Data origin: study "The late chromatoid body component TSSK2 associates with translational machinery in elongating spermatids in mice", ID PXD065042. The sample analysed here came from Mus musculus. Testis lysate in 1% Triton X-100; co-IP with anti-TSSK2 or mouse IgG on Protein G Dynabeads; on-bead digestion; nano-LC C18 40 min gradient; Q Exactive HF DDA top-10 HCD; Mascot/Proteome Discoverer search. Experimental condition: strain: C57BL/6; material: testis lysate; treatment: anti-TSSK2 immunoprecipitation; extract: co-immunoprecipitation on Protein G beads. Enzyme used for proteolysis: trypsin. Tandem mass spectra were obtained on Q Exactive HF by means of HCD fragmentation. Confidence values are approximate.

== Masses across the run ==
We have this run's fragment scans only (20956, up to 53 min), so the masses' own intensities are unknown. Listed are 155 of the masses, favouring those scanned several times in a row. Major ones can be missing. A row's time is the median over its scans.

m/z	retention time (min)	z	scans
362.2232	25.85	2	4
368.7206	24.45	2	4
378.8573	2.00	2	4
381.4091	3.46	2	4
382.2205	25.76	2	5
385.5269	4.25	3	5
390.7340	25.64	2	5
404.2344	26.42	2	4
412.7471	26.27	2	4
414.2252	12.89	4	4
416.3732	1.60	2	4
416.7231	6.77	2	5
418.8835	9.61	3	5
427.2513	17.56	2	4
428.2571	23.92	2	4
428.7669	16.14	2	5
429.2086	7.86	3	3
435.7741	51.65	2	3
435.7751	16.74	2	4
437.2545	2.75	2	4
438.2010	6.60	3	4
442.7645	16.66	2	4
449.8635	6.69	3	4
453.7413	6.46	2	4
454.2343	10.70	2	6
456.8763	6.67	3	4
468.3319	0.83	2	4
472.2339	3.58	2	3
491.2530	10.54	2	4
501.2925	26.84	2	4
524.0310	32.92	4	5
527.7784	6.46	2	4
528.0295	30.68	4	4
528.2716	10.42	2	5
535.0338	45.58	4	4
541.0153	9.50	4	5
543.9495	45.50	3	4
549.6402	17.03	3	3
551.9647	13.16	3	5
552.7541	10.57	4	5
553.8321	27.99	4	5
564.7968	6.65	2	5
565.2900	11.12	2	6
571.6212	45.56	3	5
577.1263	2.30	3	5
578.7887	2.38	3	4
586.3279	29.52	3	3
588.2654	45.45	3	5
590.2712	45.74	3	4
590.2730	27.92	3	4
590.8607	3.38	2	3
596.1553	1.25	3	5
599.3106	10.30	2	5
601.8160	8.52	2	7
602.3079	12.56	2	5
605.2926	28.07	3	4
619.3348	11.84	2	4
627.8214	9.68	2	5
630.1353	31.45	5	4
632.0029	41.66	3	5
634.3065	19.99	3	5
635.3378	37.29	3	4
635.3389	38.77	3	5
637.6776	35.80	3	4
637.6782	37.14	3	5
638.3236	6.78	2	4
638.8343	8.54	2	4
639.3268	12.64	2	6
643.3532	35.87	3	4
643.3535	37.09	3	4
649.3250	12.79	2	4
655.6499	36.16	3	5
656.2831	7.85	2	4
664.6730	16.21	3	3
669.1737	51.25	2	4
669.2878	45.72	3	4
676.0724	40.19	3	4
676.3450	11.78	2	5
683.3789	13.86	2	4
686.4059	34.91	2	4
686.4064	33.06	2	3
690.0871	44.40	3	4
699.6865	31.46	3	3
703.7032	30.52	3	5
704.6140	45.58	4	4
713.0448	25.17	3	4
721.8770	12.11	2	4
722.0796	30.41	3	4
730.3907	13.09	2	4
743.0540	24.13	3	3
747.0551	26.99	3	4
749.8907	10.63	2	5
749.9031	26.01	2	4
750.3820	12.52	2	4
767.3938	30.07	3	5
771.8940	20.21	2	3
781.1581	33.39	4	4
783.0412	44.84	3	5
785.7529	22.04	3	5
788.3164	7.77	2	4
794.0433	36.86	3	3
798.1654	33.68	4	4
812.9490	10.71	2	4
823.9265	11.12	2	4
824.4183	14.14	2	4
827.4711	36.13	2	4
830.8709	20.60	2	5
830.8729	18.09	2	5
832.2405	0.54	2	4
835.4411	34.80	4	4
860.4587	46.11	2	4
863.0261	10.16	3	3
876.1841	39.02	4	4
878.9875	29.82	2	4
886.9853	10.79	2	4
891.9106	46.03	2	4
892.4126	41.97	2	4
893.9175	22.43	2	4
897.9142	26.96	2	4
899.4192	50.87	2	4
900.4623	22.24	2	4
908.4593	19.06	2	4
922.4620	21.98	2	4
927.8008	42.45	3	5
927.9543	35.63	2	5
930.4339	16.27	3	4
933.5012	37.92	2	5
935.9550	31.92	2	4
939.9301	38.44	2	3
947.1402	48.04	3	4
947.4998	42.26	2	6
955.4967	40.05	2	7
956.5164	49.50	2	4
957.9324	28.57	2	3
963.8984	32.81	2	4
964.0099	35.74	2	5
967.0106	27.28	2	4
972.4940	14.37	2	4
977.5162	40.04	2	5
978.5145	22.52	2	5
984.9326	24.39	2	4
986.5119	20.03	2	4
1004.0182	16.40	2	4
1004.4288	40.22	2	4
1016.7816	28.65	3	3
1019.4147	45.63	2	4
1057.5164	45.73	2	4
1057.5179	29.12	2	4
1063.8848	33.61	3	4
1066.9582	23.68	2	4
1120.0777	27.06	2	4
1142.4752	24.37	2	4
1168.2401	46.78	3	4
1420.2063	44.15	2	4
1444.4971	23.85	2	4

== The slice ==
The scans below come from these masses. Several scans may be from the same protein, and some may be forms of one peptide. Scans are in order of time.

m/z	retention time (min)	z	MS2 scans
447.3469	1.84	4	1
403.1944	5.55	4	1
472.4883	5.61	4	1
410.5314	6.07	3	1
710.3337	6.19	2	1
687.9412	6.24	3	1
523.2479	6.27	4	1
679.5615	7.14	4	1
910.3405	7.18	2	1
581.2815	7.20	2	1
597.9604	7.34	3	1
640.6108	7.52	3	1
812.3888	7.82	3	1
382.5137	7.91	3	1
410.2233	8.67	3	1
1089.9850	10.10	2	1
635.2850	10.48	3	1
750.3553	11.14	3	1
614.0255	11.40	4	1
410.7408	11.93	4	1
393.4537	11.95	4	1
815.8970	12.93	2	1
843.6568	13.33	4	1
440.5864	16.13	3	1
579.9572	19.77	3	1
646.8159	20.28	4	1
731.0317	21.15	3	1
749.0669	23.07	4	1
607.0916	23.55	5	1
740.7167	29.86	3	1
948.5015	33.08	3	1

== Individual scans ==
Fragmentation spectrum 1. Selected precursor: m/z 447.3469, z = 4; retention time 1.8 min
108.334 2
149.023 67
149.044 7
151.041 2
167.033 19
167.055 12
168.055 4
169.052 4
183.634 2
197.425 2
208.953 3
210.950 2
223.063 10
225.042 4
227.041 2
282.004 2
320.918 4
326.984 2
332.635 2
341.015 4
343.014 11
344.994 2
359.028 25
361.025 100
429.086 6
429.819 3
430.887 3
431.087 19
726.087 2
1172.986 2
Assignment: unassigned

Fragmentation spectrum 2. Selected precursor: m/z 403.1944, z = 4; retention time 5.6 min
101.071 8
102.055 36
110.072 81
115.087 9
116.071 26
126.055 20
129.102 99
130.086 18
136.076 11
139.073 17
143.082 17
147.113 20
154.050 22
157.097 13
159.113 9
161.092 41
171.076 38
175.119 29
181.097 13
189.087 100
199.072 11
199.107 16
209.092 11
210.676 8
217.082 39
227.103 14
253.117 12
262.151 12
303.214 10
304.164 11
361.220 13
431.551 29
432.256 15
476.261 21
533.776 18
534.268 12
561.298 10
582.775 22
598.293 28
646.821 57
Assignment: TSEPEDRPHEERK (confidence 0.99)
From: Cation channel sperm-associated targeting subunit tau (C2cd6, A0A5F8MPU3)
Assigned peaks:
102.06,immonium E
110.07,immonium H
129.10,y1-18
130.09,y1-17
147.11,y1
161.09,a2
171.08,b2-18
189.09,b2
199.07,int(SE-18)
199.11,int(EP-28)
209.09,int(EP-18)
217.08,int(SE)
227.10,int(EP)
303.21,y2
431.55,y10^3
432.26,y3
476.26,y7^2
533.78,y8^2
561.30,y4
598.29,y9^2
646.82,y10^2

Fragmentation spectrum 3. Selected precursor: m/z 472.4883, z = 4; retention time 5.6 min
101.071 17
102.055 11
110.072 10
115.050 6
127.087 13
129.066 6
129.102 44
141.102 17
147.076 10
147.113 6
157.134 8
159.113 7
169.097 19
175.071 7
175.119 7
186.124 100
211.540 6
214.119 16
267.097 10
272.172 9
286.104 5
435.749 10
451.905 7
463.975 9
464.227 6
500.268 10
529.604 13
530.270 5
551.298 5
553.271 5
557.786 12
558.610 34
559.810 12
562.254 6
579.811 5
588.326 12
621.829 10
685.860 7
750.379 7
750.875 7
Assignment: NVSSEQKDENREAKPR (confidence 0.99)
From: MAP/microtubule affinity-regulating kinase 3 (Mark3, Q03141)
Assigned peaks:
101.07,immonium Q
102.06,immonium E
147.08,int(SS-28)
175.07,int(SS)
175.12,y1
186.12,a2
214.12,b2
272.17,y2
435.75,y7^2
500.27,y8^2
529.60,y13^3
557.79,y9^2
558.61,y14^3
621.83,y10^2
685.86,y11^2
750.38,y12^2
750.88,y12^2 M+1

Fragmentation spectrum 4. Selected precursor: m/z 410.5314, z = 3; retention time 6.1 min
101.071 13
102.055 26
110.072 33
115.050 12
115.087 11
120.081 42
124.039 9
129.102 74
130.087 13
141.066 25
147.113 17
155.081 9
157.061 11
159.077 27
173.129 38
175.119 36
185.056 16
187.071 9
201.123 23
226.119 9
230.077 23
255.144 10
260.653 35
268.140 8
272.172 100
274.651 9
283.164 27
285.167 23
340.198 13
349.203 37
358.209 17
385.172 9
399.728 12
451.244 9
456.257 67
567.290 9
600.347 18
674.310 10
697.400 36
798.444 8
Assignment: AGSDVASEGPSPR (confidence 0.90)
From: Transmembrane protein 229A (Tmem229a, B9EJI9)
Assigned peaks:
101.07,a2
102.06,immonium E
175.12,y1
255.14,y2-17
272.17,y2
456.26,y4

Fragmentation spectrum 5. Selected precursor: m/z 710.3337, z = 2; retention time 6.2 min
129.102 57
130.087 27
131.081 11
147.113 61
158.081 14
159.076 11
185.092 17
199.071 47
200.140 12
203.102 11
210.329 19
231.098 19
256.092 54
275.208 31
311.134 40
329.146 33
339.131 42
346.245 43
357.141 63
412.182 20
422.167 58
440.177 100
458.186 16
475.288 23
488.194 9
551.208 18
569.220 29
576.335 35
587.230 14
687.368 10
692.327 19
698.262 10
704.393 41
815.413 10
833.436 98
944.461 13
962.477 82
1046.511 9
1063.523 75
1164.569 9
Assignment: TN[Ammonia-loss]GTTEEQTEAKK (confidence 0.75)
From: Cell growth-regulating nucleolar protein (Lyar, Q08288), if the peptide is right
Assigned peaks:
129.10,y1-18
130.09,y1-17
131.08,int(GT-28)
147.11,y1
159.08,int(GT)
185.09,int(TT-18)
199.07,b2
200.14,int(AK)
203.10,int(TT)
231.10,int(TE)
256.09,b3
275.21,y2
329.15,a4
339.13,b4-18
346.25,y3
357.14,b4
440.18,b5-18
458.19,b5
475.29,y4
569.22,b6-18
576.34,y5
587.23,b6
687.37,y6-17
698.26,b7-18
704.39,y6
833.44,y7
944.46,y8-18
962.48,y8
1063.52,y9
1164.57,y10

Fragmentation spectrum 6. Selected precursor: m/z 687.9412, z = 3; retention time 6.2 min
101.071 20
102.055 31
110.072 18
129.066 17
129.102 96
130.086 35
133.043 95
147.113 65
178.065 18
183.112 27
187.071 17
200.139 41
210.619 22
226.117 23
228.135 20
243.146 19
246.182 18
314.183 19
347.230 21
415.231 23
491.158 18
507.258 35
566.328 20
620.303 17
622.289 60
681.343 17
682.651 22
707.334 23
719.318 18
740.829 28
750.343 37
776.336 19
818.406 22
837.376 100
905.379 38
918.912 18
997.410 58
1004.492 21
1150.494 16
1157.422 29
Assignment: NKATC[Carbamidomethyl]GSGEC[Carbamidomethyl]C[Carbamidomethyl]SQDC[Carbamidomethyl]TVK (confidence 0.99)
From: Disintegrin and metalloproteinase domain-containing protein 5 (Adam5, Q3TTE0)
Assigned peaks:
101.07,immonium Q
102.06,immonium E
129.10,y1-18
130.09,y1-17
133.04,immonium C(cam)
147.11,y1
187.07,int(GE)
200.14,int(KA)
226.12,b2-17
243.15,b2
246.18,y2
314.18,b3
347.23,y3
415.23,b4
491.16,int(C[Carbamidomethyl]SQD)
507.26,y4
622.29,y5
719.32,b7
750.34,y6
776.34,b8
837.38,y7
905.38,b9
997.41,y8

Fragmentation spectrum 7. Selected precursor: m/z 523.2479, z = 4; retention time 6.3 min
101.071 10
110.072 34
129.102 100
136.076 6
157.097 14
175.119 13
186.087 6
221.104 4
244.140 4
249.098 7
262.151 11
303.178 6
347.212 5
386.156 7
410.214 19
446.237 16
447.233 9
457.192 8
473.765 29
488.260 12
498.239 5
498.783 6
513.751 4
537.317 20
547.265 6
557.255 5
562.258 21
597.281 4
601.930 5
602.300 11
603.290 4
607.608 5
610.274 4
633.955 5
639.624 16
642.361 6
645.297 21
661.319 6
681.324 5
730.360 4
Assignment: GVLDEHRQHC[Carbamidomethyl]QQNGQQR (confidence 0.90)
From: RING finger protein 151 (Rnf151, Q9CQ29)
Assigned peaks:
101.07,immonium Q
110.07,immonium H
129.10,a2
157.10,b2
175.12,y1
186.09,int(GQ)
303.18,y2
488.26,y4
602.30,y5
607.61,y14^3
645.30,y15^3
730.36,y6

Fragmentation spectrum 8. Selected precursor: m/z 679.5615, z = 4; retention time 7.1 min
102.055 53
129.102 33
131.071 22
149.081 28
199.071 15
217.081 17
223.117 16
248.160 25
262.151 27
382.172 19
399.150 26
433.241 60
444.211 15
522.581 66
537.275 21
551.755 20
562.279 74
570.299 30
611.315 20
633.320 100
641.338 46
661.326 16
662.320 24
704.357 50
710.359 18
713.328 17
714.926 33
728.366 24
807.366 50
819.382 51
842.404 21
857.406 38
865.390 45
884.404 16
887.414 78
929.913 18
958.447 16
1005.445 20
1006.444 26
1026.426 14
Assignment: KAQGGQASEEGADRNGGPGEDAAEGQTK (confidence 0.99)
From: Cell growth-regulating nucleolar protein (Lyar, Q08288)
Assigned peaks:
102.06,immonium E
129.10,y1-18
199.07,int(SE-18)
217.08,int(SE)
248.16,y2
399.15,int(PGED)
433.24,y4
551.76,y11^2
562.28,y5
570.30,b6
633.32,y6
641.34,b7
704.36,y7
710.36,b8-18
728.37,b8
807.37,b17^2
819.38,y8
857.41,b9
865.39,y18^2
884.40,b19^2
929.91,y19^2
1005.45,y10
1006.44,b21^2

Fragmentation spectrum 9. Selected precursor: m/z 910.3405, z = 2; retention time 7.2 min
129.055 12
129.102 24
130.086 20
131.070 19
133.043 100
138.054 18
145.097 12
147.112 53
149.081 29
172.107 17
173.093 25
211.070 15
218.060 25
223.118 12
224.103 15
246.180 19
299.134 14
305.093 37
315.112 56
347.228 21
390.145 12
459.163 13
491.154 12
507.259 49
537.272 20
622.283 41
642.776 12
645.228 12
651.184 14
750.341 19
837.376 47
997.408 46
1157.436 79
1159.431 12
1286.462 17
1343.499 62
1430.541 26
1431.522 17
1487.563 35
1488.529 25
Against scan 6, this peptide measures about 242.14 Da lighter. Shared peaks include scan 6's y1, y2, y3, y4, y5, y6, y7 and y8. Shifted by that mass: scan 6's b4 to 173.09 (b2 here).
Assignment: ATC[Carbamidomethyl]GSGEC[Carbamidomethyl]C[Carbamidomethyl]SQDC[Carbamidomethyl]TVK (confidence 0.99)
From: Disintegrin and metalloproteinase domain-containing protein 5 (Adam5, Q3TTE0)
Assigned peaks:
129.10,y1-18
130.09,y1-17
133.04,immonium C(cam)
145.10,a2
147.11,y1
173.09,b2
218.06,int(C[Carbamidomethyl]G)
246.18,y2
305.09,int(C[Carbamidomethyl]GS)
315.11,b3-18
347.23,y3
390.15,b4
459.16,b5-18
491.15,int(C[Carbamidomethyl]SQD)
507.26,y4
622.28,y5
645.23,b7-18
750.34,y6
837.38,y7
997.41,y8
1157.44,y9
1286.46,y10
1343.50,y11
1430.54,y12
1487.56,y13

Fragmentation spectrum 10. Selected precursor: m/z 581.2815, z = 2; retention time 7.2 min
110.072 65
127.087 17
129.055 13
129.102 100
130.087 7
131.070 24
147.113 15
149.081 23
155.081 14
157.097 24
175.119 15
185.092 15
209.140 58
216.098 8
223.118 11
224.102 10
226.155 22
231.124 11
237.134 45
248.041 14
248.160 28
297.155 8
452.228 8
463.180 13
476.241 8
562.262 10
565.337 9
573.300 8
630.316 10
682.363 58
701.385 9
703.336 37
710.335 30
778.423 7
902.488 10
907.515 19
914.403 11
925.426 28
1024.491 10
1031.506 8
Assignment: HVSQPSYDTK (confidence 0.99)
From: Ciliary microtubule inner protein 6 (Cimip6, Q5SPV6)
Assigned peaks:
110.07,immonium H
129.10,y1-18
130.09,y1-17
147.11,y1
209.14,a2
237.13,b2
248.16,y2
452.23,b4
463.18,int(PSYD)
710.34,y6
914.40,b8
925.43,y8
1024.49,y9

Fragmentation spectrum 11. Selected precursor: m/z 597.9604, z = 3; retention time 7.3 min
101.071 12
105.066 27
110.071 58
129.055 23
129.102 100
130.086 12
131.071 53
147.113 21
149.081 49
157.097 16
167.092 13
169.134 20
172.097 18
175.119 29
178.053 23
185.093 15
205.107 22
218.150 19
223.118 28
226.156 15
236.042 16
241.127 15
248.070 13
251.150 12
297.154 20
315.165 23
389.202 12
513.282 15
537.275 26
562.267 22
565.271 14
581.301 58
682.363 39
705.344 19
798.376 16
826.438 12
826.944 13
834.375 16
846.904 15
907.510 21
Assignment: VPSAKTN[Deamidated]GTTEEQTEAK (confidence 0.80)
From: Cell growth-regulating nucleolar protein (Lyar, Q08288), if the peptide is right
Assigned peaks:
101.07,immonium Q
129.10,y1-18
130.09,y1-17
147.11,y1
169.13,a2
218.15,y2
705.34,y6
798.38,y15^2
834.38,y7
846.90,y16^2

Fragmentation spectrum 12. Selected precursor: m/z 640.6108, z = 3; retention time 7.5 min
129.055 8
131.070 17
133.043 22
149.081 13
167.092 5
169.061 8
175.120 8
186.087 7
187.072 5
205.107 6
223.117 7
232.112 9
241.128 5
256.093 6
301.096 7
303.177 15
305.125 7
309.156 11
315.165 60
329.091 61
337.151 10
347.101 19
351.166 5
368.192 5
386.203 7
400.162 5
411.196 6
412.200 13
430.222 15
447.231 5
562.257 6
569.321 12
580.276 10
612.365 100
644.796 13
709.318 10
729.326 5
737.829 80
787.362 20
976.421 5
Assignment: EGC[Carbamidomethyl]VGEEGQDSRSPEQR (confidence 0.99)
From: Ciliary microtubule inner protein 4 (Cimip4, Q9D9J2)
Assigned peaks:
133.04,immonium C(cam)
169.06,b2-18
175.12,y1
186.09,int(GQ)
187.07,b2
303.18,y2
329.09,b3-18
347.10,b3
430.22,y7^2
580.28,y10^2
644.80,y11^2
709.32,y12^2
737.83,y13^2
787.36,y14^2

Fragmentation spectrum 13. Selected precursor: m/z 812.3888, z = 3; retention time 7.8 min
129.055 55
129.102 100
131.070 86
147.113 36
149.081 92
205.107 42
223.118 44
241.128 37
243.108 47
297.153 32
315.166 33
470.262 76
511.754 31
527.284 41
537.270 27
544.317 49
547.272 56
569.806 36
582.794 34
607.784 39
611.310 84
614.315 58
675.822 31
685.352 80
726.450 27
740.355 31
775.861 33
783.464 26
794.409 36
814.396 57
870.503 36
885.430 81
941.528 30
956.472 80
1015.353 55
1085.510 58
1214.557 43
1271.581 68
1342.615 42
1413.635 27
Assignment: KKNQEAGHEAAGEEAAEASGPPEK (confidence 0.99)
From: Cell growth-regulating nucleolar protein (Lyar, Q08288)
Assigned peaks:
129.10,b2^2
147.11,y1
243.11,int(NQ)
470.26,y4
511.75,b9^2
527.28,y5
547.27,b10^2
582.79,b11^2
607.78,y12^2
611.31,b12^2
614.32,y6
675.82,b13^2
685.35,y7
740.36,b14^2
775.86,b15^2
814.40,y8
885.43,y9
956.47,y10
1085.51,y11
1214.56,y12
1271.58,y13
1342.62,y14
1413.64,y15

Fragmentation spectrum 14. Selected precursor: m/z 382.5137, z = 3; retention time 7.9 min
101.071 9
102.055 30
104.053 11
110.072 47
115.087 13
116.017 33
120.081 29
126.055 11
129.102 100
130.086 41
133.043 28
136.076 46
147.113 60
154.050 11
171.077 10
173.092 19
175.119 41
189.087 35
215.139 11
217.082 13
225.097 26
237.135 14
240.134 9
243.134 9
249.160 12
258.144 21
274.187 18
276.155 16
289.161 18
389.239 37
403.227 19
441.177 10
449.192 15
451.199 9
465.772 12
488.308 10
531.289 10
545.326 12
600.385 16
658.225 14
Assignment: SHSEC[Carbamidomethyl]GVLEK (confidence 0.99)
From: Probable ATP-dependent RNA helicase DDX20 (Ddx20, Q9JJY4)
Assigned peaks:
102.06,immonium E
110.07,immonium H
129.10,y1-18
130.09,y1-17
133.04,immonium C(cam)
147.11,y1
225.10,b2
258.14,y2-18
276.16,y2
389.24,y3
441.18,b4
488.31,y4
545.33,y5
658.23,b6

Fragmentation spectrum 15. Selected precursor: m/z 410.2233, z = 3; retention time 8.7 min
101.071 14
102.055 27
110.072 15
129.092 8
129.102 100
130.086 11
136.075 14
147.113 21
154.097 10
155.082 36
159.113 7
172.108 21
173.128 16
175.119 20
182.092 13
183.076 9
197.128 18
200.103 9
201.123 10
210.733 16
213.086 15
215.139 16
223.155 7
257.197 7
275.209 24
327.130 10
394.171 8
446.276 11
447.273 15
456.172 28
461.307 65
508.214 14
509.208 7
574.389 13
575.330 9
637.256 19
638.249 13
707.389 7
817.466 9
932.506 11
Assignment: QAPDNEISVKK (confidence 0.99)
From: Cell growth-regulating nucleolar protein (Lyar, Q08288)
Assigned peaks:
101.07,a1
102.06,immonium E
129.10,y1-18
130.09,y1-17
147.11,y1
172.11,a2
182.09,b2-18
183.08,b2-17
200.10,b2
257.20,y2-18
275.21,y2
327.13,int(PDN)
394.17,b4-18
456.17,int(PDNE)
461.31,y4
508.21,b5-18
509.21,b5-17
574.39,y5
637.26,b6-18
638.25,b6-17
817.47,y7
932.51,y8

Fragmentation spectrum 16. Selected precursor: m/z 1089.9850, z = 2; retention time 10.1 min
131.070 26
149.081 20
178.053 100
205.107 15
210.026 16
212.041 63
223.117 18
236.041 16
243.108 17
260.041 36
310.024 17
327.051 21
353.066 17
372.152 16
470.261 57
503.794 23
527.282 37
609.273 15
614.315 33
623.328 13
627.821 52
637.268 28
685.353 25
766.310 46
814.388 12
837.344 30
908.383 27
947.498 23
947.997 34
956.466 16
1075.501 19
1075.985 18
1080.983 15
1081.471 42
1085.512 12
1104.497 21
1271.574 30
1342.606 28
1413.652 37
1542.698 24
Compared with scan 13, this peptide measures about 256.19 Da lighter. Recurring here: that scan's y6, y7, y8, y10, y11, y13, y14 and y15.
Assignment: NQEAGHEAAGEEAAEASGPPEK (confidence 0.99)
From: Cell growth-regulating nucleolar protein (Lyar, Q08288)
Assigned peaks:
243.11,b2
372.15,b3
470.26,y4
527.28,y5
609.27,a6
614.32,y6
637.27,b6
685.35,y7
766.31,b7
814.39,y8
837.34,b8
908.38,b9
956.47,y10
1080.98,prec-18^2
1081.47,prec-17^2
1085.51,y11
1271.57,y13
1342.61,y14
1413.65,y15
1542.70,y16

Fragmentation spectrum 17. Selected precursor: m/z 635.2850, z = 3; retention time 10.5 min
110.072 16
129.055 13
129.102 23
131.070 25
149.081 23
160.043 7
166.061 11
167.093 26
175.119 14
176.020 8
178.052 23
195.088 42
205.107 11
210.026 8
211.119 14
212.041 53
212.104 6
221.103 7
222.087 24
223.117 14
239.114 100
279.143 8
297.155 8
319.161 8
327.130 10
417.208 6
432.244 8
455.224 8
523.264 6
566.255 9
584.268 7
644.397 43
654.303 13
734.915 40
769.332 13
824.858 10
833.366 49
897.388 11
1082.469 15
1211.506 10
Assignment: THPNDKEGQQDMNSFR (confidence 0.99)
From: Ciliary microtubule inner protein 4 (Cimip4, Q9D9J2)
Assigned peaks:
110.07,immonium H
175.12,y1
211.12,a2
221.10,b2-18
239.11,b2
327.13,int(PND)
455.22,int(PNDK)
523.26,y4
584.27,int(PNDKE)
654.30,y5
769.33,y6
824.86,y14-17^2
833.37,y14^2
897.39,y7
1082.47,y9
1211.51,y10

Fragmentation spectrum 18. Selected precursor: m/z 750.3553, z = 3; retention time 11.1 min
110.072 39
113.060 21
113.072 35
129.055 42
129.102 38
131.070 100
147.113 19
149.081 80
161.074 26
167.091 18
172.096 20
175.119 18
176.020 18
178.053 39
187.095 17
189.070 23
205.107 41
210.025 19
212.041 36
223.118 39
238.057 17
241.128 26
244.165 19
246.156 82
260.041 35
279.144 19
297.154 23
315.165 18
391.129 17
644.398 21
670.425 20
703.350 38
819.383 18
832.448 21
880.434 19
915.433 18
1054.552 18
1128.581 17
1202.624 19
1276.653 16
Assignment: GMSDVAQEKNKNQEESIDAR (confidence 0.90)
From: Protein flightless-1 homolog (Flii, Q9JJ28)
Assigned peaks:
161.07,a2
175.12,y1
189.07,b2
246.16,y2
391.13,b4
819.38,y7
880.43,y15^2

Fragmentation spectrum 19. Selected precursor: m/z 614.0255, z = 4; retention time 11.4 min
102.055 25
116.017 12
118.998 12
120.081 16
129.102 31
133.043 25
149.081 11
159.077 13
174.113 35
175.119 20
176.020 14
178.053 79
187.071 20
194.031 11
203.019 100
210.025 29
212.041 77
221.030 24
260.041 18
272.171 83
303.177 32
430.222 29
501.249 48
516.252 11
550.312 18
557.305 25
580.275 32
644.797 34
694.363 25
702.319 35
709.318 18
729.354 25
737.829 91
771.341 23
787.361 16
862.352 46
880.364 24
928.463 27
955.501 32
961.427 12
Relative to scan 12, this peptide measures about 533.26 Da heavier. Shared peaks include that scan's y1, y2, y7^2, y10^2, y11^2, y12^2, y13^2 and y14^2. Moved by the same mass: scan 12's b3 to 880.36 (b7 here).
Assignment: ETFREGC[Carbamidomethyl]VGEEGQDSRSPEQR (confidence 0.90)
From: Ciliary microtubule inner protein 4 (Cimip4, Q9D9J2)
Assigned peaks:
102.06,a1
120.08,immonium F
133.04,immonium C(cam)
175.12,y1
303.18,y2
430.22,y7^2
516.25,b4-18
580.28,y10^2
644.80,y11^2
702.32,b6-18
709.32,y12^2
737.83,y13^2
787.36,y14^2
862.35,b7-18
880.36,b7
961.43,b8-18

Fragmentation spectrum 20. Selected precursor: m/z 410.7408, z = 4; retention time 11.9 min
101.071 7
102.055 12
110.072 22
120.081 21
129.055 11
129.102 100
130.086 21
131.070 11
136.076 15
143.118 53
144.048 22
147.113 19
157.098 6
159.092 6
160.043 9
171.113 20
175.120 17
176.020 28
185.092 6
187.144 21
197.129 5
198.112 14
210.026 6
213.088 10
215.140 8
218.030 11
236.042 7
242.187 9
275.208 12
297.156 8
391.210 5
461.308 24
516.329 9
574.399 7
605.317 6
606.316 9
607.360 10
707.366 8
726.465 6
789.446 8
Relative to scan 15, this peptide measures about 411.29 Da heavier. Recurring here: that scan's y1, y2 and y4.
Assignment: AVLKQAPDNEISVKK (confidence 0.90)
From: Cell growth-regulating nucleolar protein (Lyar, Q08288)
Assigned peaks:
101.07,immonium Q
102.06,immonium E
129.10,y1-18
130.09,y1-17
143.12,a2
147.11,y1
171.11,b2
275.21,y2
297.16,int(QAP)
461.31,y4
606.32,y11-17^2

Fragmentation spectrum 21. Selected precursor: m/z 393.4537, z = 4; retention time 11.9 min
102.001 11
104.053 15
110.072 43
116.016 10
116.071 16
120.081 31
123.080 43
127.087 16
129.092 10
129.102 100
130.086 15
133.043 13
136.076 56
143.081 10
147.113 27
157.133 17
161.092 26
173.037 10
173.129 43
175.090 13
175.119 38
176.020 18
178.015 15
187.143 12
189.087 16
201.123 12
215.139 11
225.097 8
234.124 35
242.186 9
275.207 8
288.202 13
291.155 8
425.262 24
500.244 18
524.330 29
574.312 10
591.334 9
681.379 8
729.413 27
Assignment: TSLAMNSHPEDLKK (confidence 0.90)
From: Ciliary microtubule inner protein 4 (Cimip4, Q9D9J2)
Assigned peaks:
104.05,immonium M
110.07,immonium H
129.10,y1-18
130.09,y1-17
147.11,y1
161.09,a2
189.09,b2
275.21,y2
729.41,y6

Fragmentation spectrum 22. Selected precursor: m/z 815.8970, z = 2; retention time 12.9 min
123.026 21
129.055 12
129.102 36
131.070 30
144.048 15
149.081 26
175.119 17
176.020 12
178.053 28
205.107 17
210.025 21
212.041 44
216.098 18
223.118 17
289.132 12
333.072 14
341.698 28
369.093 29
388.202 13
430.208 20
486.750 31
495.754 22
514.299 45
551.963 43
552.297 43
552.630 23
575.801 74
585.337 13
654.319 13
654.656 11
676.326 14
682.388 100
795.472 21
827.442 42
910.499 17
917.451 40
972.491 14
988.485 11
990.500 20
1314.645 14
Assignment: NTTPTGAAPPAGMTSTR (confidence 0.90)
From: Microtubule-associated protein 4 (Map4, P27546)
Assigned peaks:
175.12,y1
216.10,b2
917.45,y9
988.49,y10
1314.65,y14

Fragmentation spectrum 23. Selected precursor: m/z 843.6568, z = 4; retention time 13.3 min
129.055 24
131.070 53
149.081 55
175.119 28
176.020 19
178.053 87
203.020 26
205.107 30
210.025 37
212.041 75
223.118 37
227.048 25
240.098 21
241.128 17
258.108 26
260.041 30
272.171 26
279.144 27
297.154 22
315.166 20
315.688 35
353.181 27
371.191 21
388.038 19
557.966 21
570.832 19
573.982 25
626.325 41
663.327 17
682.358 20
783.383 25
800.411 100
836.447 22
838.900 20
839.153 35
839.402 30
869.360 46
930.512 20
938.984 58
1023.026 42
Assignment: EQLTEHNGTDNSPAPEHNQEVGLKDGRIER picked at isotope +1 (confidence 0.35); EQLTEHN[Deamidated]GTDNSPAPEHNQEVGLKDGRIER (confidence 0.20)
The 1 Da shift has two readings: isotope or deamidation.
From: G kinase-anchoring protein 1 (Gkap1, Q9JMB0), if the peptide is right
Assigned peaks (best match):
175.12,y1
240.10,b2-18
258.11,b2
315.69,y5^2
353.18,b3-18
371.19,b3
626.33,y16^3
682.36,y18^3
838.90,prec-18^4
839.15,prec-17^4
839.40,prec-17^4 M+1
938.98,y16^2
1023.03,y18^2

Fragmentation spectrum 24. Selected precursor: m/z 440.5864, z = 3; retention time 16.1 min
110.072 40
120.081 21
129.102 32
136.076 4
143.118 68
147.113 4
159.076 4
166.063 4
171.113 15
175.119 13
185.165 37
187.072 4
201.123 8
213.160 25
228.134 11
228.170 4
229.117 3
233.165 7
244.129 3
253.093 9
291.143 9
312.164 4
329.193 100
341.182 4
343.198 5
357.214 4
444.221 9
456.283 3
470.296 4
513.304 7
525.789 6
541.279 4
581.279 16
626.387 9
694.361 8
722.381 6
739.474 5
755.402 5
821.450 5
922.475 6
Assignment: GIVKDIIHDPGR (confidence 0.99)
From: Large ribosomal subunit protein uL2 (Rpl8, P62918)
Assigned peaks:
110.07,immonium H
143.12,a2
171.11,b2
175.12,y1
185.17,int(IV-28)
201.12,int(DI-28)
213.16,int(IV)
228.17,int(VK)
229.12,int(DI)
244.13,int(KD)
253.09,int(HD)
291.14,y5^2
312.16,y3-17
329.19,y3
343.20,int(VKD)
357.21,int(KDI)
444.22,y4
456.28,int(IVKD)
470.30,int(KDII)
513.30,b5
525.79,y9^2
581.28,y5
626.39,b6
694.36,y6
739.47,b7
922.48,y8

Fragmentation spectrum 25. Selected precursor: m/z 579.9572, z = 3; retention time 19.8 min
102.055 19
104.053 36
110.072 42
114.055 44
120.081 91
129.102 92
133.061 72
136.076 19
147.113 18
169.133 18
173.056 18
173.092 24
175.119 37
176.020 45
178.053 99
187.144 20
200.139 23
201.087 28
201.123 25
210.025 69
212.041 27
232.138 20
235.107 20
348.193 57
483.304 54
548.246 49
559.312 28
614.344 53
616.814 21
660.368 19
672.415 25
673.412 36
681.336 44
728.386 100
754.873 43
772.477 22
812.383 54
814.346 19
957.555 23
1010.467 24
Assignment: VRGVAMNPVEHPFGGGN (confidence 0.90)
From: Large ribosomal subunit protein uL2 (Rpl8, P62918)
Assigned peaks:
102.06,immonium E
104.05,immonium M
110.07,immonium H
120.08,b2-17^2
133.06,y1
173.06,y2-17
483.30,b5
548.25,y6
614.34,b6
728.39,b7
814.35,y8
1010.47,y10

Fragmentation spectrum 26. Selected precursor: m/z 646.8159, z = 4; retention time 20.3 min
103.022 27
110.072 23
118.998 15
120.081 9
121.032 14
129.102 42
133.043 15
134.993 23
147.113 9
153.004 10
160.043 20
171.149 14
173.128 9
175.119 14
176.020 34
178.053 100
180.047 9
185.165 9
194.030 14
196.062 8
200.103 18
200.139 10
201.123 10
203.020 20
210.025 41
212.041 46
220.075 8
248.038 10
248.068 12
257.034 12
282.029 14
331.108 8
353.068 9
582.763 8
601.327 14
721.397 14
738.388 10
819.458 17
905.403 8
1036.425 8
Assignment: C[Carbamidomethyl]STVESLSKDSLLHSSDHPLSER (confidence 0.60)
From: S phase cyclin A-associated protein in the ER (Scaper, F8VQ70), if the peptide is right
Assigned peaks:
110.07,immonium H
133.04,a1
175.12,y1
220.08,a2
248.07,b2
331.11,b3-18
582.76,y10^2
601.33,y5
738.39,y6

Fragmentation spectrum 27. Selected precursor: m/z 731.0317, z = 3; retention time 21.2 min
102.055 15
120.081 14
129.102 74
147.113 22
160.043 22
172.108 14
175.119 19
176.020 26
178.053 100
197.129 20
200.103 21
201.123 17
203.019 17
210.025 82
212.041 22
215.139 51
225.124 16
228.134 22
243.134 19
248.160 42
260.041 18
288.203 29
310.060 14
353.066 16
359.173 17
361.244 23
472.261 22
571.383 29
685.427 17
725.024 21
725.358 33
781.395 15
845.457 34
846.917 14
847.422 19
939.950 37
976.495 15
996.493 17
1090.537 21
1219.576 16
Assignment: QAIGEMFEGQKRPSSWPSR (confidence 0.90)
From: Ciliary microtubule inner protein 4 (Cimip4, Q9D9J2)
Assigned peaks:
102.06,immonium E
120.08,immonium F
172.11,a2
175.12,y1
200.10,b2
725.02,prec-18^3
725.36,prec-17^3
781.40,y13^2
846.92,y14^2
847.42,y14^2 M+1
939.95,y16^2
996.49,y17^2
1219.58,b11

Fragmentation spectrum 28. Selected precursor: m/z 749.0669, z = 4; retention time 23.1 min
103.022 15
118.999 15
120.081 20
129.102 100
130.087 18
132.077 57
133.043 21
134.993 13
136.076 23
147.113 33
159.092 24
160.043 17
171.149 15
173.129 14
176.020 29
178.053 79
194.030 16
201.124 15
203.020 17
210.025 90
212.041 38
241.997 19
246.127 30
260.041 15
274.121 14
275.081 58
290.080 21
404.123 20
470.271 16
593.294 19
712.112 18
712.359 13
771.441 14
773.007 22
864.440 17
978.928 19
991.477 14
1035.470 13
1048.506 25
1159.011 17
Assignment: NC[Carbamidomethyl]EC[Carbamidomethyl]LSC[Carbamidomethyl]IDC[Carbamidomethyl]GKDFWGDDYKSHVK (confidence 0.90)
From: Cell growth-regulating nucleolar protein (Lyar, Q08288)
Assigned peaks:
120.08,immonium F
129.10,y1-18
130.09,y1-17
133.04,immonium C(cam)
136.08,immonium Y
147.11,y1
159.09,immonium W
275.08,b2
404.12,b3
470.27,y4
773.01,y19^3
978.93,y16^2
991.48,y8
1035.47,y17^2
1048.51,y9
1159.01,y19^2

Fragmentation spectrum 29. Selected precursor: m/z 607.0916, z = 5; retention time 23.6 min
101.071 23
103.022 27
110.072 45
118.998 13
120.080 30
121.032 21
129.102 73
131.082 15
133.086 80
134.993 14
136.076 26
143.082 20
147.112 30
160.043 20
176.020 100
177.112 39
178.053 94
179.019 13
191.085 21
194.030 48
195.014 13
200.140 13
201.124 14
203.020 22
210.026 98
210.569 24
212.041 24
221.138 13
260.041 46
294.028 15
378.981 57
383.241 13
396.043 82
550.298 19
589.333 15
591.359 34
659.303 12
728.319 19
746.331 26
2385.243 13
Assignment: KAEESNSAQTLSHDGGFFNRLEDDVHK (confidence 0.60)
From: G kinase-anchoring protein 1 (Gkap1, Q9JMB0), if the peptide is right
Assigned peaks:
101.07,immonium Q
110.07,immonium H
120.08,immonium F
129.10,y1-18
147.11,y1
200.14,b2
383.24,y3
659.30,b6
728.32,b7-18
746.33,b7

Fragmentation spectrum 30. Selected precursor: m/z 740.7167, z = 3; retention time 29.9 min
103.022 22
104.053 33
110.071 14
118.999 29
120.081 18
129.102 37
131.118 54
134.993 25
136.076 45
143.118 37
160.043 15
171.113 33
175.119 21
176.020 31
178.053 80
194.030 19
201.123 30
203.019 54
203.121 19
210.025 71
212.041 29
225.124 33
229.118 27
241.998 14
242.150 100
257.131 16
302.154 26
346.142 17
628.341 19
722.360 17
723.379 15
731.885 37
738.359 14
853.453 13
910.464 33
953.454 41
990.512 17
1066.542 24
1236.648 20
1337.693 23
Assignment: AVMVDLEPTVVDEVRAGTYR (confidence 0.90)
From: Tubulin alpha-8 chain (Tuba8, Q9JJZ2)
Assigned peaks:
104.05,immonium M
136.08,immonium Y
143.12,a2
171.11,b2
175.12,y1
302.15,b3
346.14,int(MVD)
731.89,y13^2
910.46,y16^2

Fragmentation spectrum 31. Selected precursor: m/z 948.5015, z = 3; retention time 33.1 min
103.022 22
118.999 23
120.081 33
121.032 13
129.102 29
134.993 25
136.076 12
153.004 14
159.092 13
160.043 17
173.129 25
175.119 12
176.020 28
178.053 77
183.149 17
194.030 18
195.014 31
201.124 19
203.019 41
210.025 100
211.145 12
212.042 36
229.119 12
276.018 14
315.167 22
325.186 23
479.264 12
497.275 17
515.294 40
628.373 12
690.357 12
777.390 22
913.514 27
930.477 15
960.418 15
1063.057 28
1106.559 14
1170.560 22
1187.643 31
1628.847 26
Assignment: SLNFGSLPGAVTAPC[Carbamidomethyl]LAPTGVSWADKVK (confidence 0.60)
From: S phase cyclin A-associated protein in the ER (Scaper, F8VQ70), if the peptide is right
Assigned peaks:
120.08,immonium F
129.10,y1-18
159.09,immonium W
173.13,a2
201.12,b2
315.17,b3
325.19,int(PGAV)
497.28,int(PGAVTA)
1063.06,y21^2
1187.64,y11
1628.85,y15

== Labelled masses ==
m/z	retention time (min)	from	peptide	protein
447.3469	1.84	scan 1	not assigned	-
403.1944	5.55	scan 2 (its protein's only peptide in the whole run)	TSEPEDRPHEERK	C2cd6 (rests on one peptide)
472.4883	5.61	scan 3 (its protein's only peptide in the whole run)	NVSSEQKDENREAKPR	Mark3 (rests on one peptide)
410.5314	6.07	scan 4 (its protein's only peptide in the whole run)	AGSDVASEGPSPR	Tmem229a (rests on one peptide)
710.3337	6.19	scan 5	TN[Ammonia-loss]GTTEEQTEAKK (uncertain)	Lyar, if the peptide is right
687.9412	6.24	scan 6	NKATC[Carbamidomethyl]GSGEC[Carbamidomethyl]C[Carbamidomethyl]SQDC[Carbamidomethyl]TVK	Adam5
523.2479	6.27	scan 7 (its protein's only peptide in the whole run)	GVLDEHRQHC[Carbamidomethyl]QQNGQQR	Rnf151 (rests on one peptide)
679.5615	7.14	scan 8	KAQGGQASEEGADRNGGPGEDAAEGQTK	Lyar
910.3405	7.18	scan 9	ATC[Carbamidomethyl]GSGEC[Carbamidomethyl]C[Carbamidomethyl]SQDC[Carbamidomethyl]TVK	Adam5
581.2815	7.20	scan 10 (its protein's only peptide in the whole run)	HVSQPSYDTK	Cimip6 (rests on one peptide)
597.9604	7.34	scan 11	VPSAKTN[Deamidated]GTTEEQTEAK (uncertain)	Lyar, if the peptide is right
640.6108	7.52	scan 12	EGC[Carbamidomethyl]VGEEGQDSRSPEQR	Cimip4
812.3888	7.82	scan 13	KKNQEAGHEAAGEEAAEASGPPEK	Lyar
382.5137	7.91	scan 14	SHSEC[Carbamidomethyl]GVLEK	Ddx20
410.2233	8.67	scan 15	QAPDNEISVKK	Lyar
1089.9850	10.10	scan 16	NQEAGHEAAGEEAAEASGPPEK	Lyar
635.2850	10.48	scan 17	THPNDKEGQQDMNSFR	Cimip4
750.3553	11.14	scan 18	GMSDVAQEKNKNQEESIDAR	Flii
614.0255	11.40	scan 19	ETFREGC[Carbamidomethyl]VGEEGQDSRSPEQR	Cimip4
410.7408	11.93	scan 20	AVLKQAPDNEISVKK	Lyar
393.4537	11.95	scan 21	TSLAMNSHPEDLKK	Cimip4
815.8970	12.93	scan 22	NTTPTGAAPPAGMTSTR	Map4
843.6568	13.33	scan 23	EQLTEHNGTDNSPAPEHNQEVGLKDGRIER picked at isotope +1 (only a guess)	Gkap1, if the peptide is right
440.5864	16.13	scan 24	GIVKDIIHDPGR	Rpl8
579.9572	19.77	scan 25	VRGVAMNPVEHPFGGGN	Rpl8
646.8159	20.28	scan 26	C[Carbamidomethyl]STVESLSKDSLLHSSDHPLSER (uncertain)	Scaper, if the peptide is right
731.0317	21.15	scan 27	QAIGEMFEGQKRPSSWPSR	Cimip4
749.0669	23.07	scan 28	NC[Carbamidomethyl]EC[Carbamidomethyl]LSC[Carbamidomethyl]IDC[Carbamidomethyl]GKDFWGDDYKSHVK	Lyar
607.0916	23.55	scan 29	KAEESNSAQTLSHDGGFFNRLEDDVHK (uncertain)	Gkap1, if the peptide is right
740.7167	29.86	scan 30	AVMVDLEPTVVDEVRAGTYR	Tuba8
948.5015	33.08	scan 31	SLNFGSLPGAVTAPC[Carbamidomethyl]LAPTGVSWADKVK (uncertain)	Scaper, if the peptide is right

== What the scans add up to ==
- Scans 6 and 9: 2 peptides of Disintegrin and metalloproteinase domain-containing protein 5 (Adam5, Q3TTE0). These scans cover residues 425-442 of its 751 residues.
- Scans 8, 13, 15, 16, 20 and 28: 6 peptides of Cell growth-regulating nucleolar protein (Lyar, Q08288). These scans cover residues 27-50, 221-244, 246-273 and 326-340 of its 388 residues. Scans 5 and 11 may belong here too.
- Scans 12, 17, 19, 21 and 27: 5 peptides of Ciliary microtubule inner protein 4 (Cimip4, Q9D9J2). These scans cover residues 15-30, 74-87, 99-119 and 154-172 of its 266 residues.
- Scans 24 and 25: 2 peptides of Large ribosomal subunit protein uL2 (Rpl8, P62918). These scans cover residues 43-54 and 199-215 of its 257 residues.